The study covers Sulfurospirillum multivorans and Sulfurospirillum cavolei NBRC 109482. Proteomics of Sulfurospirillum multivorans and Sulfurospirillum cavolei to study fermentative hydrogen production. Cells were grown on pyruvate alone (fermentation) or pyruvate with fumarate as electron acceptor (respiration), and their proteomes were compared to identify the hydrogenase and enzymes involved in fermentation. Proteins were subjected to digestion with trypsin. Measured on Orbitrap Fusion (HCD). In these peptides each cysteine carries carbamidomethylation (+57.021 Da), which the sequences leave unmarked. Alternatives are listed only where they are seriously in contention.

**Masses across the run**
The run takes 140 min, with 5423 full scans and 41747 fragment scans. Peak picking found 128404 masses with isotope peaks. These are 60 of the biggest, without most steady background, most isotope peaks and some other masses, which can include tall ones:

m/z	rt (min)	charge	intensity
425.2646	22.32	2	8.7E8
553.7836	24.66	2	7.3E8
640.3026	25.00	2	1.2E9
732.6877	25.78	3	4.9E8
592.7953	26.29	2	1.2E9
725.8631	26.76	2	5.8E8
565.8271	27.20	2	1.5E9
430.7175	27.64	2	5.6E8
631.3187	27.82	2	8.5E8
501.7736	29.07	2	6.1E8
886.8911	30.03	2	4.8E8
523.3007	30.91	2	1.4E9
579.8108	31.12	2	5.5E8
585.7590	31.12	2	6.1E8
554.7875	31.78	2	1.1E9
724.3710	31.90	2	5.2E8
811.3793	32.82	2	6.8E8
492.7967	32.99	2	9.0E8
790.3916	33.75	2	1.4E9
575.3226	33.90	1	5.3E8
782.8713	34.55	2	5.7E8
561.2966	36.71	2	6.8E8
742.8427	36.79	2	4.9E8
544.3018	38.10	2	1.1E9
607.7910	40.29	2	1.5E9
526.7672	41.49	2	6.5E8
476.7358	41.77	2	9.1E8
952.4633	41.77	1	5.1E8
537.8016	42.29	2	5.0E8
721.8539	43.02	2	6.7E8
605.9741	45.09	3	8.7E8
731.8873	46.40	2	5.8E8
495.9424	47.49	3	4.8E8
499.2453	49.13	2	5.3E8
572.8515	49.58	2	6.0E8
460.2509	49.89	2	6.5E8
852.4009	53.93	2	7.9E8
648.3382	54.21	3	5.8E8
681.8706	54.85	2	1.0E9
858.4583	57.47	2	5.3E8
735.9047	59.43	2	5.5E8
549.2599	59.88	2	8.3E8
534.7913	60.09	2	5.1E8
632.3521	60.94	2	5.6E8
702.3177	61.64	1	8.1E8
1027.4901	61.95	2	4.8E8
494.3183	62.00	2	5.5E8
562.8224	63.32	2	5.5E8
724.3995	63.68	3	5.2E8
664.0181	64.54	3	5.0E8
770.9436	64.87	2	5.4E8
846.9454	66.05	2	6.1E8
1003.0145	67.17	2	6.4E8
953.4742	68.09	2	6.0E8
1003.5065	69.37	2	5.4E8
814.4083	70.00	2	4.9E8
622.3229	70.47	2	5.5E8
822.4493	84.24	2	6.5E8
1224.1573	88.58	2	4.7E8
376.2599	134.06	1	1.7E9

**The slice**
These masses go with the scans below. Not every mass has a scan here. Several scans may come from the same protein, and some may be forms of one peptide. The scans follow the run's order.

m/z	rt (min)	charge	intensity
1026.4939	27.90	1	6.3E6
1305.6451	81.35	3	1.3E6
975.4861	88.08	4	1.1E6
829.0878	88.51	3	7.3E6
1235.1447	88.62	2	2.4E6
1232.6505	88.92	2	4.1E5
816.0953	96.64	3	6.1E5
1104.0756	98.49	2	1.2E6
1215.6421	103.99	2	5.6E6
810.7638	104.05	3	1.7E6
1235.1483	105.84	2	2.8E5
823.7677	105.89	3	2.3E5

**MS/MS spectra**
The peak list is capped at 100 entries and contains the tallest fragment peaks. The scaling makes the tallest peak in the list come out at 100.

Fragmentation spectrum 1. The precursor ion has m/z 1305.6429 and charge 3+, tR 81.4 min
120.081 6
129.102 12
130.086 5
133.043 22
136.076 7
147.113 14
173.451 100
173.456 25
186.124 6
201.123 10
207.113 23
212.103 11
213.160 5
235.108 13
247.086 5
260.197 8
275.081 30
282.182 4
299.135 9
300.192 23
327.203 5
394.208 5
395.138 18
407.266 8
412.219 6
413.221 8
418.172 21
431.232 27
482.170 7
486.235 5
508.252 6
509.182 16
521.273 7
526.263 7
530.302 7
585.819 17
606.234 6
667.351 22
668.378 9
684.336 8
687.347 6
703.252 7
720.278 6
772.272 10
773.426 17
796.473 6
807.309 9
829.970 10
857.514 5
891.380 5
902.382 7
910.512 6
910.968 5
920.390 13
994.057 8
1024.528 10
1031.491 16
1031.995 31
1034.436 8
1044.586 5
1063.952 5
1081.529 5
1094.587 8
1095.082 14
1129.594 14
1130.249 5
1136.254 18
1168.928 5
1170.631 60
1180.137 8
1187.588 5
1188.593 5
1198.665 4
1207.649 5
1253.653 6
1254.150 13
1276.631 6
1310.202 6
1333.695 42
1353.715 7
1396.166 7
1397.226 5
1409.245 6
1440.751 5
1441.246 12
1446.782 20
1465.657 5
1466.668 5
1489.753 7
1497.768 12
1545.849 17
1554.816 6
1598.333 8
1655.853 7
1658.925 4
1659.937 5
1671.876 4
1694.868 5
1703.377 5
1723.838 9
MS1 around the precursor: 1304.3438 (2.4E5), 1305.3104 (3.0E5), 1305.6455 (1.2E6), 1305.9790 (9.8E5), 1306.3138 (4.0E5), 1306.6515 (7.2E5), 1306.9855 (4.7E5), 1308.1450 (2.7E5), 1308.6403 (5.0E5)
Sequences that fit:
1. SFCNPNSINSSSLM[Oxidation]GDVTGTGLIVIYPYNKNFFIK picked at isotope +1 [99%]
From: Porin (SMUL_3013, A0AA86DZD5)
Ions assigned: 120.081 -> imm. F, 129.102 -> y_1-H2O+, 130.086 -> y_1-NH3+, 133.043 -> imm. C(cam), 136.076 -> imm. Y, 147.113 -> y_1+, 201.123 -> int. SI, 207.113 -> a_2+, 212.103 -> int. NP, 213.160 -> int. IV, 235.108 -> b_2+, 247.086 -> int. CN-CO, 260.197 -> y_2+, 275.081 -> int. CN, 299.135 -> int. PNS, 395.138 -> b_3+, 407.266 -> y_3+, 412.219 -> int. PNSI, 509.182 -> b_4+, 526.263 -> int. PNSIN, 585.819 -> y_9++, 606.234 -> b_5+, 667.351 -> y_10++, 668.378 -> y_5+, 703.252 -> b_6-NH3+, 720.278 -> b_6+, 773.426 -> y_12++, 796.473 -> y_6+, 807.309 -> b_7+, 829.970 -> y_13++, 902.382 -> b_8-H2O+, 910.512 -> y_7+, 920.390 -> b_8+, 994.057 -> y_17++, 1034.436 -> b_9+, 1044.586 -> y_18++, 1170.631 -> y_9+, 1180.137 -> y_21++, 1253.653 -> y_22++, 1254.150 -> y_22++ isotope, 1310.202 -> y_23++, 1333.695 -> y_10+, 1353.715 -> y_24++, 1397.226 -> y_25++, 1440.751 -> y_26++, 1441.246 -> y_26++ isotope, 1446.782 -> y_11+, 1497.768 -> y_27++, 1545.849 -> y_12+, 1658.925 -> y_13+, 1659.937 -> y_13+ isotope, 1694.868 -> y_31-NH3++, 1703.377 -> y_31++

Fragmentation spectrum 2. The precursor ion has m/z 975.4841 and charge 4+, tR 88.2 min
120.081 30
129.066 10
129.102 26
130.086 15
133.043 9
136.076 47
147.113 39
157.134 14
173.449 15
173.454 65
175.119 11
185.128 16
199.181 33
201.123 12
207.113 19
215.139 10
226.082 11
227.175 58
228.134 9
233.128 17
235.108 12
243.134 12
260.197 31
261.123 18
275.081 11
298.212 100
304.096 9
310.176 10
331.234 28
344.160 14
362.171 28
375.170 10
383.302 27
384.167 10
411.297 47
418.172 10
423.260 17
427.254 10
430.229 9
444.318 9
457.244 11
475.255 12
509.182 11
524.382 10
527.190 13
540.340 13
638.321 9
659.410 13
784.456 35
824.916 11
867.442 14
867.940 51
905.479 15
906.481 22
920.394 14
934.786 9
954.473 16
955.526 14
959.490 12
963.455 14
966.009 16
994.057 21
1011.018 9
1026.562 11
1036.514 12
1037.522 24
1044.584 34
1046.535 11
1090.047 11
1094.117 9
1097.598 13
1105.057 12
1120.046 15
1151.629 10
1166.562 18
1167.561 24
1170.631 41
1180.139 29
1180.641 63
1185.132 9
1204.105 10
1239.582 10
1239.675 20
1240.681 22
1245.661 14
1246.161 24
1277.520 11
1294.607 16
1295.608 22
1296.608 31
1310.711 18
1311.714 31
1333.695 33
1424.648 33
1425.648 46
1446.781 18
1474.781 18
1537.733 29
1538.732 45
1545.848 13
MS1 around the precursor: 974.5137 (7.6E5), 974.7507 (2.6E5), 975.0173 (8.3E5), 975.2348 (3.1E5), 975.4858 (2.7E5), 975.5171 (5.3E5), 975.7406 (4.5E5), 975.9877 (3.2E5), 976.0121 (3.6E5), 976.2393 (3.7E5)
Sequences that fit:
1. SFCNPNSINSSSLMGDVTGTGLIVIYPYNKNFFIK picked at isotope +1 [80%]
2. SFCNPNSIN[Deamidated]SSSLMGDVTGTGLIVIYPYNKNFFIK [10%]
Deamidation and a 13C precursor both add about 1 Da.
From: Porin (SMUL_3013, A0AA86DZD5)
Ions assigned, taking the likeliest candidate: 120.081 -> imm. F, 129.102 -> y_1-H2O+, 130.086 -> y_1-NH3+, 133.043 -> imm. C(cam), 136.076 -> imm. Y, 147.113 -> y_1+, 207.113 -> a_2+, 235.108 -> b_2+, 260.197 -> y_2+, 304.096 -> int. MGD, 509.182 -> b_4+, 920.394 -> b_8+, 994.057 -> y_17++, 1044.584 -> y_18++, 1094.117 -> y_19++, 1151.629 -> y_20++, 1170.631 -> y_9+, 1180.139 -> y_21++, 1180.641 -> y_21++ isotope, 1245.661 -> y_22++, 1246.161 -> y_22++ isotope, 1277.520 -> b_12-H2O+, 1333.695 -> y_10+, 1446.781 -> y_11+, 1545.848 -> y_12+

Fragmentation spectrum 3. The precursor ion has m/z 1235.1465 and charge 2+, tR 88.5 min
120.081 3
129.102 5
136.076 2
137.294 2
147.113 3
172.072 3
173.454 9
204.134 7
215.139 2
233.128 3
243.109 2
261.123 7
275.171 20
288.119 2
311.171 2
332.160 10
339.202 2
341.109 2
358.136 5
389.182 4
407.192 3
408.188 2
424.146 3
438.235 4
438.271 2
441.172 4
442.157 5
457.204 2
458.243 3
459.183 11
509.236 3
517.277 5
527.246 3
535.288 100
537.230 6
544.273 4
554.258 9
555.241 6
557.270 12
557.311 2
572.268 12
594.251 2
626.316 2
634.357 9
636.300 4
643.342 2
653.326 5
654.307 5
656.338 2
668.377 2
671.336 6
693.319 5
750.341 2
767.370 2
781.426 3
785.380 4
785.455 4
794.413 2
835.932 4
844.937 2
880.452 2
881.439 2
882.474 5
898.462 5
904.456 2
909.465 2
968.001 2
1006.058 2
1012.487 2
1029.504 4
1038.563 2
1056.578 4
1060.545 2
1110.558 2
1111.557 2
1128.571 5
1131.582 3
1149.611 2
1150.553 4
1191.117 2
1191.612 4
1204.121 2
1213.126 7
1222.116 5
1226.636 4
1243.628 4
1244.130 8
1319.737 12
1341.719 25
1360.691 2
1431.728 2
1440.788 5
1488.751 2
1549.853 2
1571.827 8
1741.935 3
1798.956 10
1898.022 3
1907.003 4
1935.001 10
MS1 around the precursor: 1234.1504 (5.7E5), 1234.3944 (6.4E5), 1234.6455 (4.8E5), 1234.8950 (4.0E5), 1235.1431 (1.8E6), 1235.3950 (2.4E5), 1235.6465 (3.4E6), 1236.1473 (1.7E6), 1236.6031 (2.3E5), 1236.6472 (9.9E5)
Sequences that fit: unknown

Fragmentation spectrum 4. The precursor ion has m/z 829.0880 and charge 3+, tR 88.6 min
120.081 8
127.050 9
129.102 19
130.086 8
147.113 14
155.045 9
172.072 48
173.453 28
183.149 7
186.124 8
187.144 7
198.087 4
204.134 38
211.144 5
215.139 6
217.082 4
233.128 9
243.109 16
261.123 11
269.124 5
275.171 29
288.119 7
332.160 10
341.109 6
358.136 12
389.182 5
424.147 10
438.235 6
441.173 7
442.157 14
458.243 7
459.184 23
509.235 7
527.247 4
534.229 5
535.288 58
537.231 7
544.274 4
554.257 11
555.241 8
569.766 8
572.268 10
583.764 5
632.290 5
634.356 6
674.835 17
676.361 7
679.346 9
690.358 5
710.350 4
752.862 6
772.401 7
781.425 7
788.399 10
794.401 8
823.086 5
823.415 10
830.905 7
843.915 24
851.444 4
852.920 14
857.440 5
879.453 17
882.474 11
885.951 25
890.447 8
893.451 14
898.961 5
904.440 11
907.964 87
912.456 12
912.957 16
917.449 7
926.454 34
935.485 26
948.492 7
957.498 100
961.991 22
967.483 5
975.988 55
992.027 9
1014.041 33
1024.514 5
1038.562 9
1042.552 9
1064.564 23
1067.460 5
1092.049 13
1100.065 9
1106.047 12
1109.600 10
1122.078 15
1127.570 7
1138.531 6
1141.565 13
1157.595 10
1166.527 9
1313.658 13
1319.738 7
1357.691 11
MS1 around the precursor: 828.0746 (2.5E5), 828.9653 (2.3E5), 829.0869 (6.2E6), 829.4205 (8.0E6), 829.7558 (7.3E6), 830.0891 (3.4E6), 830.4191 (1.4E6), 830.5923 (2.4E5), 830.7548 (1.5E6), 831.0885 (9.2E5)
Sequences that fit: unidentified

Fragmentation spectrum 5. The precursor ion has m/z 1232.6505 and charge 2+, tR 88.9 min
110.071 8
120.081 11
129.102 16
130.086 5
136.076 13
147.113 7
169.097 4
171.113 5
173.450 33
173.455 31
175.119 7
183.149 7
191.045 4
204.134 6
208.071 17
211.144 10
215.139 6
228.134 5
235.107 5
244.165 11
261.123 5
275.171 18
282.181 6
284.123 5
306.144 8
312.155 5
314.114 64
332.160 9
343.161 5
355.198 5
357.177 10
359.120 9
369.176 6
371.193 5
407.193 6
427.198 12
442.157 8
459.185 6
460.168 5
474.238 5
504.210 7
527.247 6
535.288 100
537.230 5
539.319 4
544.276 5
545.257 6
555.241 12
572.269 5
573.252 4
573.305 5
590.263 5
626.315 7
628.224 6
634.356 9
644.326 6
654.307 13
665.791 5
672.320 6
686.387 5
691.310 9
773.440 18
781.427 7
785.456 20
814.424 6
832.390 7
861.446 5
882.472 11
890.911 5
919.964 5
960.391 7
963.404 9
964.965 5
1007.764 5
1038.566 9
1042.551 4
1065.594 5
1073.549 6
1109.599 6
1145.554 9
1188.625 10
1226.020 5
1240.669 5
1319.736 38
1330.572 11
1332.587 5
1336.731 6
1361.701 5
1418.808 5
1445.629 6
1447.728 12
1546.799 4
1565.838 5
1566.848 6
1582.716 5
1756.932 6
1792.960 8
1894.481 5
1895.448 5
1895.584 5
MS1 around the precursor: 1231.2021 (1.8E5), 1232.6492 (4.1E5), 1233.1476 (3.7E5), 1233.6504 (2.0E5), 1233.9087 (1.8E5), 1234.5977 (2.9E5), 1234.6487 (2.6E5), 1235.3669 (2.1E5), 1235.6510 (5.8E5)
Sequences that fit:
1. GN[Deamidated]ADTIVGGIM[Oxidation]VPIAGVTFVPYAGK [95%]
From: Porin (SMUL_3013, A0AA86DZD5)
Ions assigned: 120.081 -> imm. F, 129.102 -> y_1-H2O+, 130.086 -> y_1-NH3+, 136.076 -> imm. Y, 147.113 -> y_1+, 204.134 -> y_2+, 228.134 -> int. GGI, 275.171 -> y_3+, 282.181 -> int. PIA, 332.160 -> int. PYA, 359.120 -> b_4+, 442.157 -> b_5-H2O+, 460.168 -> b_5+, 535.288 -> y_5+, 539.319 -> int. PIAGVT, 545.257 -> a_6+, 555.241 -> b_6-H2O+, 573.252 -> b_6+, 634.356 -> y_6+, 644.326 -> a_7+, 654.307 -> b_7-H2O+, 672.320 -> b_7+, 781.427 -> y_7+, 882.472 -> y_8+, 1038.566 -> y_10+, 1109.599 -> y_11+, 1145.554 -> b_12+, 1319.736 -> y_13+, 1418.808 -> y_14+, 1565.838 -> y_15+, 1566.848 -> y_15+ isotope, 1792.960 -> y_18+

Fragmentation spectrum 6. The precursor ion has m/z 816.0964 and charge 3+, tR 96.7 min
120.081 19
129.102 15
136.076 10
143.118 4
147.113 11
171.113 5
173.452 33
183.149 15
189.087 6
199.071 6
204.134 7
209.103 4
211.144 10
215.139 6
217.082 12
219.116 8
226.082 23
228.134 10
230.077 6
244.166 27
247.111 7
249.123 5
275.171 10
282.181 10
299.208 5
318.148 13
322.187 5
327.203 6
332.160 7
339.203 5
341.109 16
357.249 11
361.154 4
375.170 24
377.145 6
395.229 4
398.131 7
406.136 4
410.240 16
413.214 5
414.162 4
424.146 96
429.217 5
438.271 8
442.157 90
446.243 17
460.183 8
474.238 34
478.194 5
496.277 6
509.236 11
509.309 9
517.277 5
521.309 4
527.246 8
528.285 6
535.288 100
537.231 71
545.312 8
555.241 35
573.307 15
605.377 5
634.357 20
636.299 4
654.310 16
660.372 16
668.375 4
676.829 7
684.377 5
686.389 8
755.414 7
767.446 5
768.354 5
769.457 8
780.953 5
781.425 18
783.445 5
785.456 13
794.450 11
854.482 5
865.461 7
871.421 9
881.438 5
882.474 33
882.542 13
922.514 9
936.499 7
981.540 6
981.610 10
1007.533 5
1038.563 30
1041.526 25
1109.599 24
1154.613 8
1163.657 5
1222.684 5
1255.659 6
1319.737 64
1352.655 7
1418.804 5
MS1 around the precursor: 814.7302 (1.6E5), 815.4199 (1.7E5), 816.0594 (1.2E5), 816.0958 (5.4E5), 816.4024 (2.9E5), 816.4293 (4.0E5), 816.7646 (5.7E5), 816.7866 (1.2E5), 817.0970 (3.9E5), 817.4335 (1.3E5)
Compared with scan 5, the neutral mass is about 18.02 Da lighter. Shared peaks include that scan's y_5+, y_6+, y_7+, y_8+, y_10+, y_11+, y_13+ and y_14+. Shifted by that mass: scan 5's b_4+ to 341.109, b_5+ to 442.157, b_6+ to 555.241, b_7+ to 654.310.
Sequences that fit:
1. GN[Ammonia-loss]ADTIVGGIM[Oxidation]VPIAGVTFVPYAGK [70%]
2. something else [30%]
From: Porin (SMUL_3013, A0AA86DZD5), if the peptide is right
Ions assigned: 120.081 -> imm. F, 129.102 -> y_1-H2O+, 136.076 -> imm. Y, 143.118 -> int. GI-CO, 147.113 -> y_1+, 171.113 -> int. GI, 183.149 -> int. PI-CO, 189.087 -> int. DT-CO, 199.071 -> int. DT-H2O, 204.134 -> y_2+, 211.144 -> int. PI, 215.139 -> int. TI, 217.082 -> int. DT, 219.116 -> int. M[Oxidation]V-CO, 226.082 -> b_3+, 228.134 -> int. GGI, 247.111 -> int. M[Oxidation]V, 249.123 -> int. TF, 275.171 -> y_3+, 282.181 -> int. PIA, 318.148 -> int. GIM[Oxidation], 327.203 -> int. IVGG, 332.160 -> int. PYA, 339.203 -> int. PIAG, 341.109 -> b_4+, 375.170 -> int. GGIM[Oxidation], 414.162 -> a_5+, 424.146 -> b_5-H2O+, 438.271 -> int. PIAGV, 442.157 -> b_5+, 527.246 -> a_6+, 535.288 -> y_5+, 537.231 -> b_6-H2O+, 555.241 -> b_6+, 634.357 -> y_6+, 636.299 -> b_7-H2O+, 654.310 -> b_7+, 660.372 -> y_13++, 768.354 -> b_9+, 781.425 -> y_7+, 881.438 -> b_10+, 882.474 -> y_8+, 981.540 -> y_9+, 1038.563 -> y_10+, 1109.599 -> y_11+, 1222.684 -> y_12+, 1319.737 -> y_13+, 1418.804 -> y_14+

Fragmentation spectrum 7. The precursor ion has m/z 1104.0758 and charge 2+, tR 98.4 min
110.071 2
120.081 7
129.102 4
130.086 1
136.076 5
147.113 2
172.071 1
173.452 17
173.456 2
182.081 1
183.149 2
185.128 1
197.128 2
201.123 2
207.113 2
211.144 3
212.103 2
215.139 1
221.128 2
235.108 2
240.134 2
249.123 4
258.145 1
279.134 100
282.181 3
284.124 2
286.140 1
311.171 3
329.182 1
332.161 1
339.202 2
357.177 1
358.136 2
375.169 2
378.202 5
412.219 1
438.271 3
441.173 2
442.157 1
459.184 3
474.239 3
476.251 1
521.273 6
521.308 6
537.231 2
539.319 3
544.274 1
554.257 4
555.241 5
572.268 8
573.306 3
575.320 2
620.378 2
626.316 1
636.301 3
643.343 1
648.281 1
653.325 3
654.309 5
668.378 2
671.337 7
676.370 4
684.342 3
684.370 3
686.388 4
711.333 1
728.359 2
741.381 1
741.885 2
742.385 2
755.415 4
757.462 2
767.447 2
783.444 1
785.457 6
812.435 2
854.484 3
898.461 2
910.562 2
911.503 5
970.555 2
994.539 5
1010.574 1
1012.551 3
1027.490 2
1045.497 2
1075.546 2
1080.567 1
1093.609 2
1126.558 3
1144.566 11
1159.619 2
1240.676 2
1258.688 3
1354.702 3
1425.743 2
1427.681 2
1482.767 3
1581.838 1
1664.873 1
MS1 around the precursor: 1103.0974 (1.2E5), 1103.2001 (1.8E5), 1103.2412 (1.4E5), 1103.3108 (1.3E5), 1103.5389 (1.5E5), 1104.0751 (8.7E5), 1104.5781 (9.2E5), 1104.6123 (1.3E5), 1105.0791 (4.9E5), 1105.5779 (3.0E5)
Sequences that fit:
1. GNADTIVGGIM[Oxidation]VPIAGVTFVPY [99%]
From: Porin (SMUL_3013, A0AA86DZD5)
Ions assigned: 120.081 -> imm. F, 136.076 -> imm. Y, 172.071 -> b_2+, 182.081 -> y_1+, 183.149 -> int. PI-CO, 185.128 -> int. IA, 197.128 -> int. VP, 201.123 -> int. VT, 211.144 -> int. PI, 215.139 -> int. TI, 221.128 -> int. TF-CO, 240.134 -> int. GVT-H2O, 249.123 -> int. TF, 258.145 -> int. GVT, 279.134 -> y_2+, 282.181 -> int. PIA, 329.182 -> int. AGVT, 339.202 -> int. PIAG, 358.136 -> b_4+, 375.169 -> int. GGIM[Oxidation], 378.202 -> y_3+, 438.271 -> int. PIAGV, 441.173 -> b_5-H2O+, 442.157 -> b_5-NH3+, 459.184 -> b_5+, 539.319 -> int. PIAGVT, 544.274 -> a_6+, 554.257 -> b_6-H2O+, 555.241 -> b_6-NH3+, 572.268 -> b_6+, 626.316 -> y_5+, 643.343 -> a_7+, 653.325 -> b_7-H2O+, 654.309 -> b_7-NH3+, 671.337 -> b_7+, 711.333 -> b_8-NH3+, 728.359 -> b_8+, 898.461 -> b_10+, 1027.490 -> b_11-H2O+, 1045.497 -> b_11+, 1080.567 -> b_12-CH4SO+, 1126.558 -> b_12-H2O+, 1144.566 -> b_12+, 1354.702 -> b_14+, 1425.743 -> b_15+, 1482.767 -> b_16+, 1581.838 -> b_17+, 1664.873 -> b_18-H2O+

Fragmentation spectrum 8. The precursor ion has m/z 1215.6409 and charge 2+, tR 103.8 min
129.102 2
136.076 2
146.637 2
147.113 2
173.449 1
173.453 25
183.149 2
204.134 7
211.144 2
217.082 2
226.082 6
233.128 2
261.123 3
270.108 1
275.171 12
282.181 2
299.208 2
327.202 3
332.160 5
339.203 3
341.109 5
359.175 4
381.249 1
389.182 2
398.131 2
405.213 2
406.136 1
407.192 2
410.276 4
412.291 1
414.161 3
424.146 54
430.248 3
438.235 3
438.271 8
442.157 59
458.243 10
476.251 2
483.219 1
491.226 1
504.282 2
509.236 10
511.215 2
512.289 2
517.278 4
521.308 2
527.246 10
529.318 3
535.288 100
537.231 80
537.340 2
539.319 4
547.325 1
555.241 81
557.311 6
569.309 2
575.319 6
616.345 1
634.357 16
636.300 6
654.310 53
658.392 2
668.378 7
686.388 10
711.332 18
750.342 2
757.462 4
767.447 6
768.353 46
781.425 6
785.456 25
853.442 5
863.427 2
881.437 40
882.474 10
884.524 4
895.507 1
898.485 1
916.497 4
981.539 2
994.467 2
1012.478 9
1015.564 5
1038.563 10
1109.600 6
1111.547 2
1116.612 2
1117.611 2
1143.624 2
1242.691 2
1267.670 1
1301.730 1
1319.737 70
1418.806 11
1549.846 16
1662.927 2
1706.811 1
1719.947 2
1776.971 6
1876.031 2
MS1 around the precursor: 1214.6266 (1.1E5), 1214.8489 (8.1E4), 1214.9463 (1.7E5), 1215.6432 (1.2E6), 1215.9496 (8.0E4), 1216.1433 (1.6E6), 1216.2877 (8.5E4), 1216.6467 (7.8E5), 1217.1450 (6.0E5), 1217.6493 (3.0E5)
Relative to scan 5, this peptide measures about 34.02 Da lighter. Shared peaks include that scan's y_5+, y_6+, y_7+, y_8+, y_10+, y_11+, y_13+ and y_14+. Moved by the same mass: scan 5's b_12+ to 1111.547.
Sequences that fit:
1. GN[Ammonia-loss]ADTIVGGIMVPIAGVTFVPYAGK [70%]
2. something else [30%]
From: Porin (SMUL_3013, A0AA86DZD5), if the peptide is right
Ions assigned: 129.102 -> y_1-H2O+, 136.076 -> imm. Y, 147.113 -> y_1+, 183.149 -> int. PI-CO, 204.134 -> y_2+, 211.144 -> int. PI, 217.082 -> int. DT, 226.082 -> b_3+, 233.128 -> int. PY-CO, 261.123 -> int. PY, 275.171 -> y_3+, 282.181 -> int. PIA, 327.202 -> int. IVGG, 332.160 -> int. PYA, 339.203 -> int. PIAG, 341.109 -> b_4+, 359.175 -> int. GGIM, 381.249 -> int. VPIA, 389.182 -> int. PYAG, 405.213 -> int. GVTF, 414.161 -> a_5+, 424.146 -> b_5-H2O+, 438.235 -> y_4+, 438.271 -> int. PIAGV, 442.157 -> b_5+, 527.246 -> a_6+, 535.288 -> y_5+, 537.231 -> b_6-H2O+, 539.319 -> int. PIAGVT, 555.241 -> b_6+, 634.357 -> y_6+, 636.300 -> b_7-H2O+, 654.310 -> b_7+, 711.332 -> b_8+, 750.342 -> b_9-H2O+, 768.353 -> b_9+, 781.425 -> y_7+, 853.442 -> a_10+, 863.427 -> b_10-H2O+, 881.437 -> b_10+, 882.474 -> y_8+, 981.539 -> y_9+, 994.467 -> b_11-H2O+, 1012.478 -> b_11+, 1038.563 -> y_10+, 1109.600 -> y_11+, 1111.547 -> b_12+, 1301.730 -> y_13-H2O+, 1319.737 -> y_13+, 1418.806 -> y_14+, 1549.846 -> y_15+, 1662.927 -> y_16+, 1719.947 -> y_17+, 1776.971 -> y_18+, 1876.031 -> y_19+

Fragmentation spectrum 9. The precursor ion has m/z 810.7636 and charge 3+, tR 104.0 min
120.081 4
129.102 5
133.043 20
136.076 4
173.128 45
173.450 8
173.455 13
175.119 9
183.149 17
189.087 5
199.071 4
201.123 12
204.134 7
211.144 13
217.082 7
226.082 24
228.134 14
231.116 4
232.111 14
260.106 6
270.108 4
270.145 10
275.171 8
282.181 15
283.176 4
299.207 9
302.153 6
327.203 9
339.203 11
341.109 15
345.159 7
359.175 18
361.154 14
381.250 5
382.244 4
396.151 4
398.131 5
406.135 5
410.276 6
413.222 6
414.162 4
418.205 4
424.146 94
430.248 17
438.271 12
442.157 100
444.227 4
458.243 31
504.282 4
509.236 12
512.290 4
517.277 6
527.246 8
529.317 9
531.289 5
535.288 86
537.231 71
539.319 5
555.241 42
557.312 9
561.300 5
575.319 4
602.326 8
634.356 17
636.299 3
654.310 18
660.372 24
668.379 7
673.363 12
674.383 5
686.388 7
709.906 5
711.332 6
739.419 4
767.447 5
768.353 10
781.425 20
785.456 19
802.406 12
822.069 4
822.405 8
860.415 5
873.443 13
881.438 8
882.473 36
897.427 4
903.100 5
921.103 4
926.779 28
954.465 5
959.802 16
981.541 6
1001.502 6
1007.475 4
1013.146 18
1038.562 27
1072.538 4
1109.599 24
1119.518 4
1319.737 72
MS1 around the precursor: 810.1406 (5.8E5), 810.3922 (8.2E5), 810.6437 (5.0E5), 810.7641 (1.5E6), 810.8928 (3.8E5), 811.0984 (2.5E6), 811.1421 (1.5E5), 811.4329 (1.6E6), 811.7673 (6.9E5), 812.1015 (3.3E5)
Relative to scan 5, this peptide measures about 34.02 Da lighter. Recurring here: that scan's y_3+, y_5+, y_6+, y_7+, y_8+, y_10+, y_11+ and y_13+.
Sequences that fit:
1. GN[Ammonia-loss]ADTIVGGIMVPIAGVTFVPYAGK [70%]
2. something else [30%]
From: Porin (SMUL_3013, A0AA86DZD5), if the peptide is right
Ions assigned: 120.081 -> imm. F, 129.102 -> y_1-H2O+, 136.076 -> imm. Y, 173.128 -> int. VT-CO, 183.149 -> int. PI-CO, 189.087 -> int. DT-CO, 199.071 -> int. DT-H2O, 201.123 -> int. VT, 204.134 -> y_2+, 211.144 -> int. PI, 217.082 -> int. DT, 226.082 -> b_3+, 228.134 -> int. GGI, 231.116 -> int. MV, 275.171 -> y_3+, 282.181 -> int. PIA, 302.153 -> int. GIM, 327.203 -> int. IVGG, 339.203 -> int. PIAG, 341.109 -> b_4+, 359.175 -> int. GGIM, 381.250 -> int. VPIA, 414.162 -> a_5+, 424.146 -> b_5-H2O+, 438.271 -> int. PIAGV, 442.157 -> b_5+, 527.246 -> a_6+, 535.288 -> y_5+, 537.231 -> b_6-H2O+, 539.319 -> int. PIAGVT, 555.241 -> b_6+, 634.356 -> y_6+, 636.299 -> b_7-H2O+, 654.310 -> b_7+, 660.372 -> y_13++, 709.906 -> y_14++, 711.332 -> b_8+, 768.353 -> b_9+, 781.425 -> y_7+, 881.438 -> b_10+, 882.473 -> y_8+, 981.541 -> y_9+, 1038.562 -> y_10+, 1109.599 -> y_11+, 1319.737 -> y_13+

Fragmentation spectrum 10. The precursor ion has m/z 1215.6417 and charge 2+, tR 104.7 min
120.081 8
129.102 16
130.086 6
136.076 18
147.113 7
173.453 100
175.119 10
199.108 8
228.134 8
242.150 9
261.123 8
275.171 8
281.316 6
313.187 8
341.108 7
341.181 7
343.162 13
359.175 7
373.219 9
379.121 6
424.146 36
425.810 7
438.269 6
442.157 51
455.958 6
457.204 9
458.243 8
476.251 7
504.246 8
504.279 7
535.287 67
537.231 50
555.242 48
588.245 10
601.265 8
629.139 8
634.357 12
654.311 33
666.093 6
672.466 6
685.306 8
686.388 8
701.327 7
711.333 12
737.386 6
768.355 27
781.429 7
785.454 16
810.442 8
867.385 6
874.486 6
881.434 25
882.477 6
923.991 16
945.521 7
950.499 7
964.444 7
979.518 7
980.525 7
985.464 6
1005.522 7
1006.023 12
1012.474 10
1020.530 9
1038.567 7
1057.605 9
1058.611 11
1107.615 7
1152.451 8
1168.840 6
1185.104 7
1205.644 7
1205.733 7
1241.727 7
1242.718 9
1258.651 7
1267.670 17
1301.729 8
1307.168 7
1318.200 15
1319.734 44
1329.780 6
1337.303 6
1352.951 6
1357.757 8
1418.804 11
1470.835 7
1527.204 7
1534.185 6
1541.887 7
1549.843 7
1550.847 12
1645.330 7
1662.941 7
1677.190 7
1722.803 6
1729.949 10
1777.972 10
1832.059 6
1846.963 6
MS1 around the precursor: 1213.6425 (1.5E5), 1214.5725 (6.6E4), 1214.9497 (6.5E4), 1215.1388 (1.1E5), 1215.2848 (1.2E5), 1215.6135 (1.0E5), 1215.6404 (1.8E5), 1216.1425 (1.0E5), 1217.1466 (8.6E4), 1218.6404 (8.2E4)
Relative to scan 5, this peptide measures about 34.02 Da lighter. Recurring here: scan 5's y_3+, y_5+, y_6+, y_7+, y_8+, y_10+, y_13+ and y_14+.
Sequences that fit:
1. GN[Ammonia-loss]ADTIVGGIMVPIAGVTFVPYAGK [70%]
2. something else [30%]
From: Porin (SMUL_3013, A0AA86DZD5), if the peptide is right
Ions assigned: 120.081 -> imm. F, 129.102 -> y_1-H2O+, 130.086 -> y_1-NH3+, 136.076 -> imm. Y, 147.113 -> y_1+, 228.134 -> int. GGI, 242.150 -> int. IAG, 261.123 -> int. PY, 275.171 -> y_3+, 341.108 -> b_4+, 359.175 -> int. GGIM, 424.146 -> b_5-H2O+, 438.269 -> int. PIAGV, 442.157 -> b_5+, 535.287 -> y_5+, 537.231 -> b_6-H2O+, 555.242 -> b_6+, 634.357 -> y_6+, 654.311 -> b_7+, 711.333 -> b_8+, 768.355 -> b_9+, 781.429 -> y_7+, 881.434 -> b_10+, 882.477 -> y_8+, 1012.474 -> b_11+, 1038.567 -> y_10+, 1205.644 -> y_12-NH3+, 1301.729 -> y_13-H2O+, 1319.734 -> y_13+, 1418.804 -> y_14+, 1549.843 -> y_15+, 1550.847 -> y_15+ isotope, 1662.941 -> y_16+

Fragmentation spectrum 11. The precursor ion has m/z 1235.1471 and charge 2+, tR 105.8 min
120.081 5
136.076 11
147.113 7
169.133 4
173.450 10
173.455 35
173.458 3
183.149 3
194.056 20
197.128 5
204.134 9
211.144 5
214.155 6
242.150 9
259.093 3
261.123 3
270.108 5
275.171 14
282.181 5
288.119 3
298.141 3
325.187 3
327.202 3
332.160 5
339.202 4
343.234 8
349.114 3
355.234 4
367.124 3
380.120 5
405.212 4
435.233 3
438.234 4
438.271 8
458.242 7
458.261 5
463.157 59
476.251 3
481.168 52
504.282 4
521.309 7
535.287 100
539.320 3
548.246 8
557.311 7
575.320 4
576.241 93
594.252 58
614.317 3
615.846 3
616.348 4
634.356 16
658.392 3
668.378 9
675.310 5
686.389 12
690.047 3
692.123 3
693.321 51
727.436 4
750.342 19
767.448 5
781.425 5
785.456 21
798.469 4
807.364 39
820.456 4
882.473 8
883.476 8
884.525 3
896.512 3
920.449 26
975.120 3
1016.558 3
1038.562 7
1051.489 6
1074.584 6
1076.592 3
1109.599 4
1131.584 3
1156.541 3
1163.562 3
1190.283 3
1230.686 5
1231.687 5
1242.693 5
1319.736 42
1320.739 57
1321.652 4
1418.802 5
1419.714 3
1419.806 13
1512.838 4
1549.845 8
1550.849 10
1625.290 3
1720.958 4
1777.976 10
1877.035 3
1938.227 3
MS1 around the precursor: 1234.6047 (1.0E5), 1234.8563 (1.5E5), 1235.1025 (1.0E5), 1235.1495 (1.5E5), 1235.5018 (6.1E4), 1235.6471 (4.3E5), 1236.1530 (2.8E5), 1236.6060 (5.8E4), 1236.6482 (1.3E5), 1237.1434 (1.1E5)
Against scan 5, this peptide measures about 4.99 Da heavier. Recurring here: that scan's y_5+, y_6+, y_7+, y_8+, y_10+, y_11+, y_13+ and y_14+.
Sequences that fit:
1. GNADTIVGGIMVPIAGVTFVPYAGK with a sodium ion in place of a proton (+21.982 Da); the site is not settled [90%]
From: Porin (SMUL_3013, A0AA86DZD5)
Ions assigned: 120.081 -> imm. F, 136.076 -> imm. Y, 147.113 -> y_1+, 169.133 -> int. VP-CO, 183.149 -> int. PI-CO, 197.128 -> int. VP, 204.134 -> y_2+, 211.144 -> int. PI, 242.150 -> int. IAG, 261.123 -> int. PY, 275.171 -> y_3+, 282.181 -> int. PIA, 327.202 -> int. IVGG, 332.160 -> int. PYA, 339.202 -> int. PIAG, 380.120 -> b_4+, 405.212 -> int. GVTF, 438.234 -> y_4+, 438.271 -> int. PIAGV, 463.157 -> b_5-H2O+, 481.168 -> b_5+, 535.287 -> y_5+, 539.320 -> int. PIAGVT, 576.241 -> b_6-H2O+, 594.252 -> b_6+, 634.356 -> y_6+, 675.310 -> b_7-H2O+, 693.321 -> b_7+, 750.342 -> b_8+, 781.425 -> y_7+, 807.364 -> b_9+, 882.473 -> y_8+, 883.476 -> y_8+ isotope, 920.449 -> b_10+, 1038.562 -> y_10+, 1051.489 -> b_11+, 1109.599 -> y_11+, 1319.736 -> y_13+, 1320.739 -> y_13+ isotope, 1418.802 -> y_14+, 1549.845 -> y_15+, 1550.849 -> y_15+ isotope

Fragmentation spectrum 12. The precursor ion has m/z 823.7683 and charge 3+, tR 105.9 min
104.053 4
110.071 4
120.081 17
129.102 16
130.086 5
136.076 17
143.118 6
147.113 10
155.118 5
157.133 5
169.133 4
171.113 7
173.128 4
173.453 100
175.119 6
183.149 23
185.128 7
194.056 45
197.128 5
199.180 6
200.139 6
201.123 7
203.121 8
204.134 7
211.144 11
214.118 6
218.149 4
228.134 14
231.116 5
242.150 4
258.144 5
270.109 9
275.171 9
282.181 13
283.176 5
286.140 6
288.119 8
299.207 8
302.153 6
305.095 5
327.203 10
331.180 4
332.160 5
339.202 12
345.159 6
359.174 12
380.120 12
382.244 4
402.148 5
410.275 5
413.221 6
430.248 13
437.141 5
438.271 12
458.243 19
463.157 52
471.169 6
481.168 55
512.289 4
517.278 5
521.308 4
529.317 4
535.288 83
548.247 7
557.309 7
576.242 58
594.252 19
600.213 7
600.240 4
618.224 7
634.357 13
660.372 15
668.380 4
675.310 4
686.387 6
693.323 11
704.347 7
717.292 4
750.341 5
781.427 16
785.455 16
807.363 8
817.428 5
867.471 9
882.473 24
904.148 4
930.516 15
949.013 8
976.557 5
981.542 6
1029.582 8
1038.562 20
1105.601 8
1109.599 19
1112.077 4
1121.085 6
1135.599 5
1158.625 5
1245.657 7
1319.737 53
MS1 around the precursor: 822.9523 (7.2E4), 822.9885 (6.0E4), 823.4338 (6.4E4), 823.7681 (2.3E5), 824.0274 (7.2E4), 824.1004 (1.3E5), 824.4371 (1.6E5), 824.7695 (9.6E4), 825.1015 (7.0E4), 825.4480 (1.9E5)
Same neutral mass as scan 11, in a different charge state and at about the same time. Shared peaks include scan 11's y_3+, y_5+, y_6+, y_7+, y_8+, y_10+, y_11+ and y_13+.
Sequences that fit:
1. GNADTIVGGIMVPIAGVTFVPYAGK plus a sodium ion in place of a proton (+21.982 Da), site not determined [90%]
From: Porin (SMUL_3013, A0AA86DZD5)
Ions assigned: 104.053 -> imm. M, 120.081 -> imm. F, 129.102 -> y_1-H2O+, 130.086 -> y_1-NH3+, 136.076 -> imm. Y, 143.118 -> int. GI-CO, 147.113 -> y_1+, 157.133 -> int. IA-CO, 169.133 -> int. VP-CO, 171.113 -> int. GI, 173.128 -> int. VT-CO, 183.149 -> int. PI-CO, 185.128 -> int. IA, 197.128 -> int. VP, 201.123 -> int. VT, 203.121 -> int. MV-CO, 204.134 -> y_2+, 211.144 -> int. PI, 214.118 -> int. VGG, 228.134 -> int. GGI, 231.116 -> int. MV, 242.150 -> int. IAG, 258.144 -> y_3-NH3+, 275.171 -> y_3+, 282.181 -> int. PIA, 302.153 -> int. GIM, 327.203 -> int. IVGG, 332.160 -> int. PYA, 339.202 -> int. PIAG, 359.174 -> int. GGIM, 380.120 -> b_4+, 438.271 -> int. PIAGV, 463.157 -> b_5-H2O+, 481.168 -> b_5+, 535.288 -> y_5+, 576.242 -> b_6-H2O+, 594.252 -> b_6+, 634.357 -> y_6+, 660.372 -> y_13++, 675.310 -> b_7-H2O+, 693.323 -> b_7+, 750.341 -> b_8+, 781.427 -> y_7+, 807.363 -> b_9+, 882.473 -> y_8+, 981.542 -> y_9+, 1038.562 -> y_10+, 1109.599 -> y_11+, 1319.737 -> y_13+

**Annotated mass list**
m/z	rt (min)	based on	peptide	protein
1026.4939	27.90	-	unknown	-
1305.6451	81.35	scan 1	SFCNPNSINSSSLM[Oxidation]GDVTGTGLIVIYPYNKNFFIK picked at isotope +1	Porin (A0AA86DZD5)
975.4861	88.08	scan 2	SFCNPNSINSSSLMGDVTGTGLIVIYPYNKNFFIK picked at isotope +1 (uncertain)	Porin (A0AA86DZD5)
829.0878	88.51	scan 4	unknown	-
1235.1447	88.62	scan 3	unknown	-
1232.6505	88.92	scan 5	GN[Deamidated]ADTIVGGIM[Oxidation]VPIAGVTFVPYAGK	Porin (A0AA86DZD5)
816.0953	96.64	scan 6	GN[Ammonia-loss]ADTIVGGIM[Oxidation]VPIAGVTFVPYAGK (uncertain)	Porin (A0AA86DZD5), if the peptide is right
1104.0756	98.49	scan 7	GNADTIVGGIM[Oxidation]VPIAGVTFVPY	Porin (A0AA86DZD5)
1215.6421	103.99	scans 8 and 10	GN[Ammonia-loss]ADTIVGGIMVPIAGVTFVPYAGK (uncertain)	Porin (A0AA86DZD5), if the peptide is right
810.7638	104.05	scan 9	GN[Ammonia-loss]ADTIVGGIMVPIAGVTFVPYAGK (uncertain)	Porin (A0AA86DZD5), if the peptide is right
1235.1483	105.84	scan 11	GNADTIVGGIMVPIAGVTFVPYAGK with a sodium ion in place of a proton (+21.982 Da) (unlocalised)	Porin (A0AA86DZD5)
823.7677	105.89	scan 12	GNADTIVGGIMVPIAGVTFVPYAGK, carrying a sodium ion in place of a proton (+21.982 Da) at an undetermined site	Porin (A0AA86DZD5)

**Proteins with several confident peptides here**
- Scans 1, 2, 5, 7, 11 and 12: 3 peptides of Porin (SMUL_3013, A0AA86DZD5). These scans cover residues 320-379 of its 416 residues. Scans 6, 8, 9 and 10 may belong here too.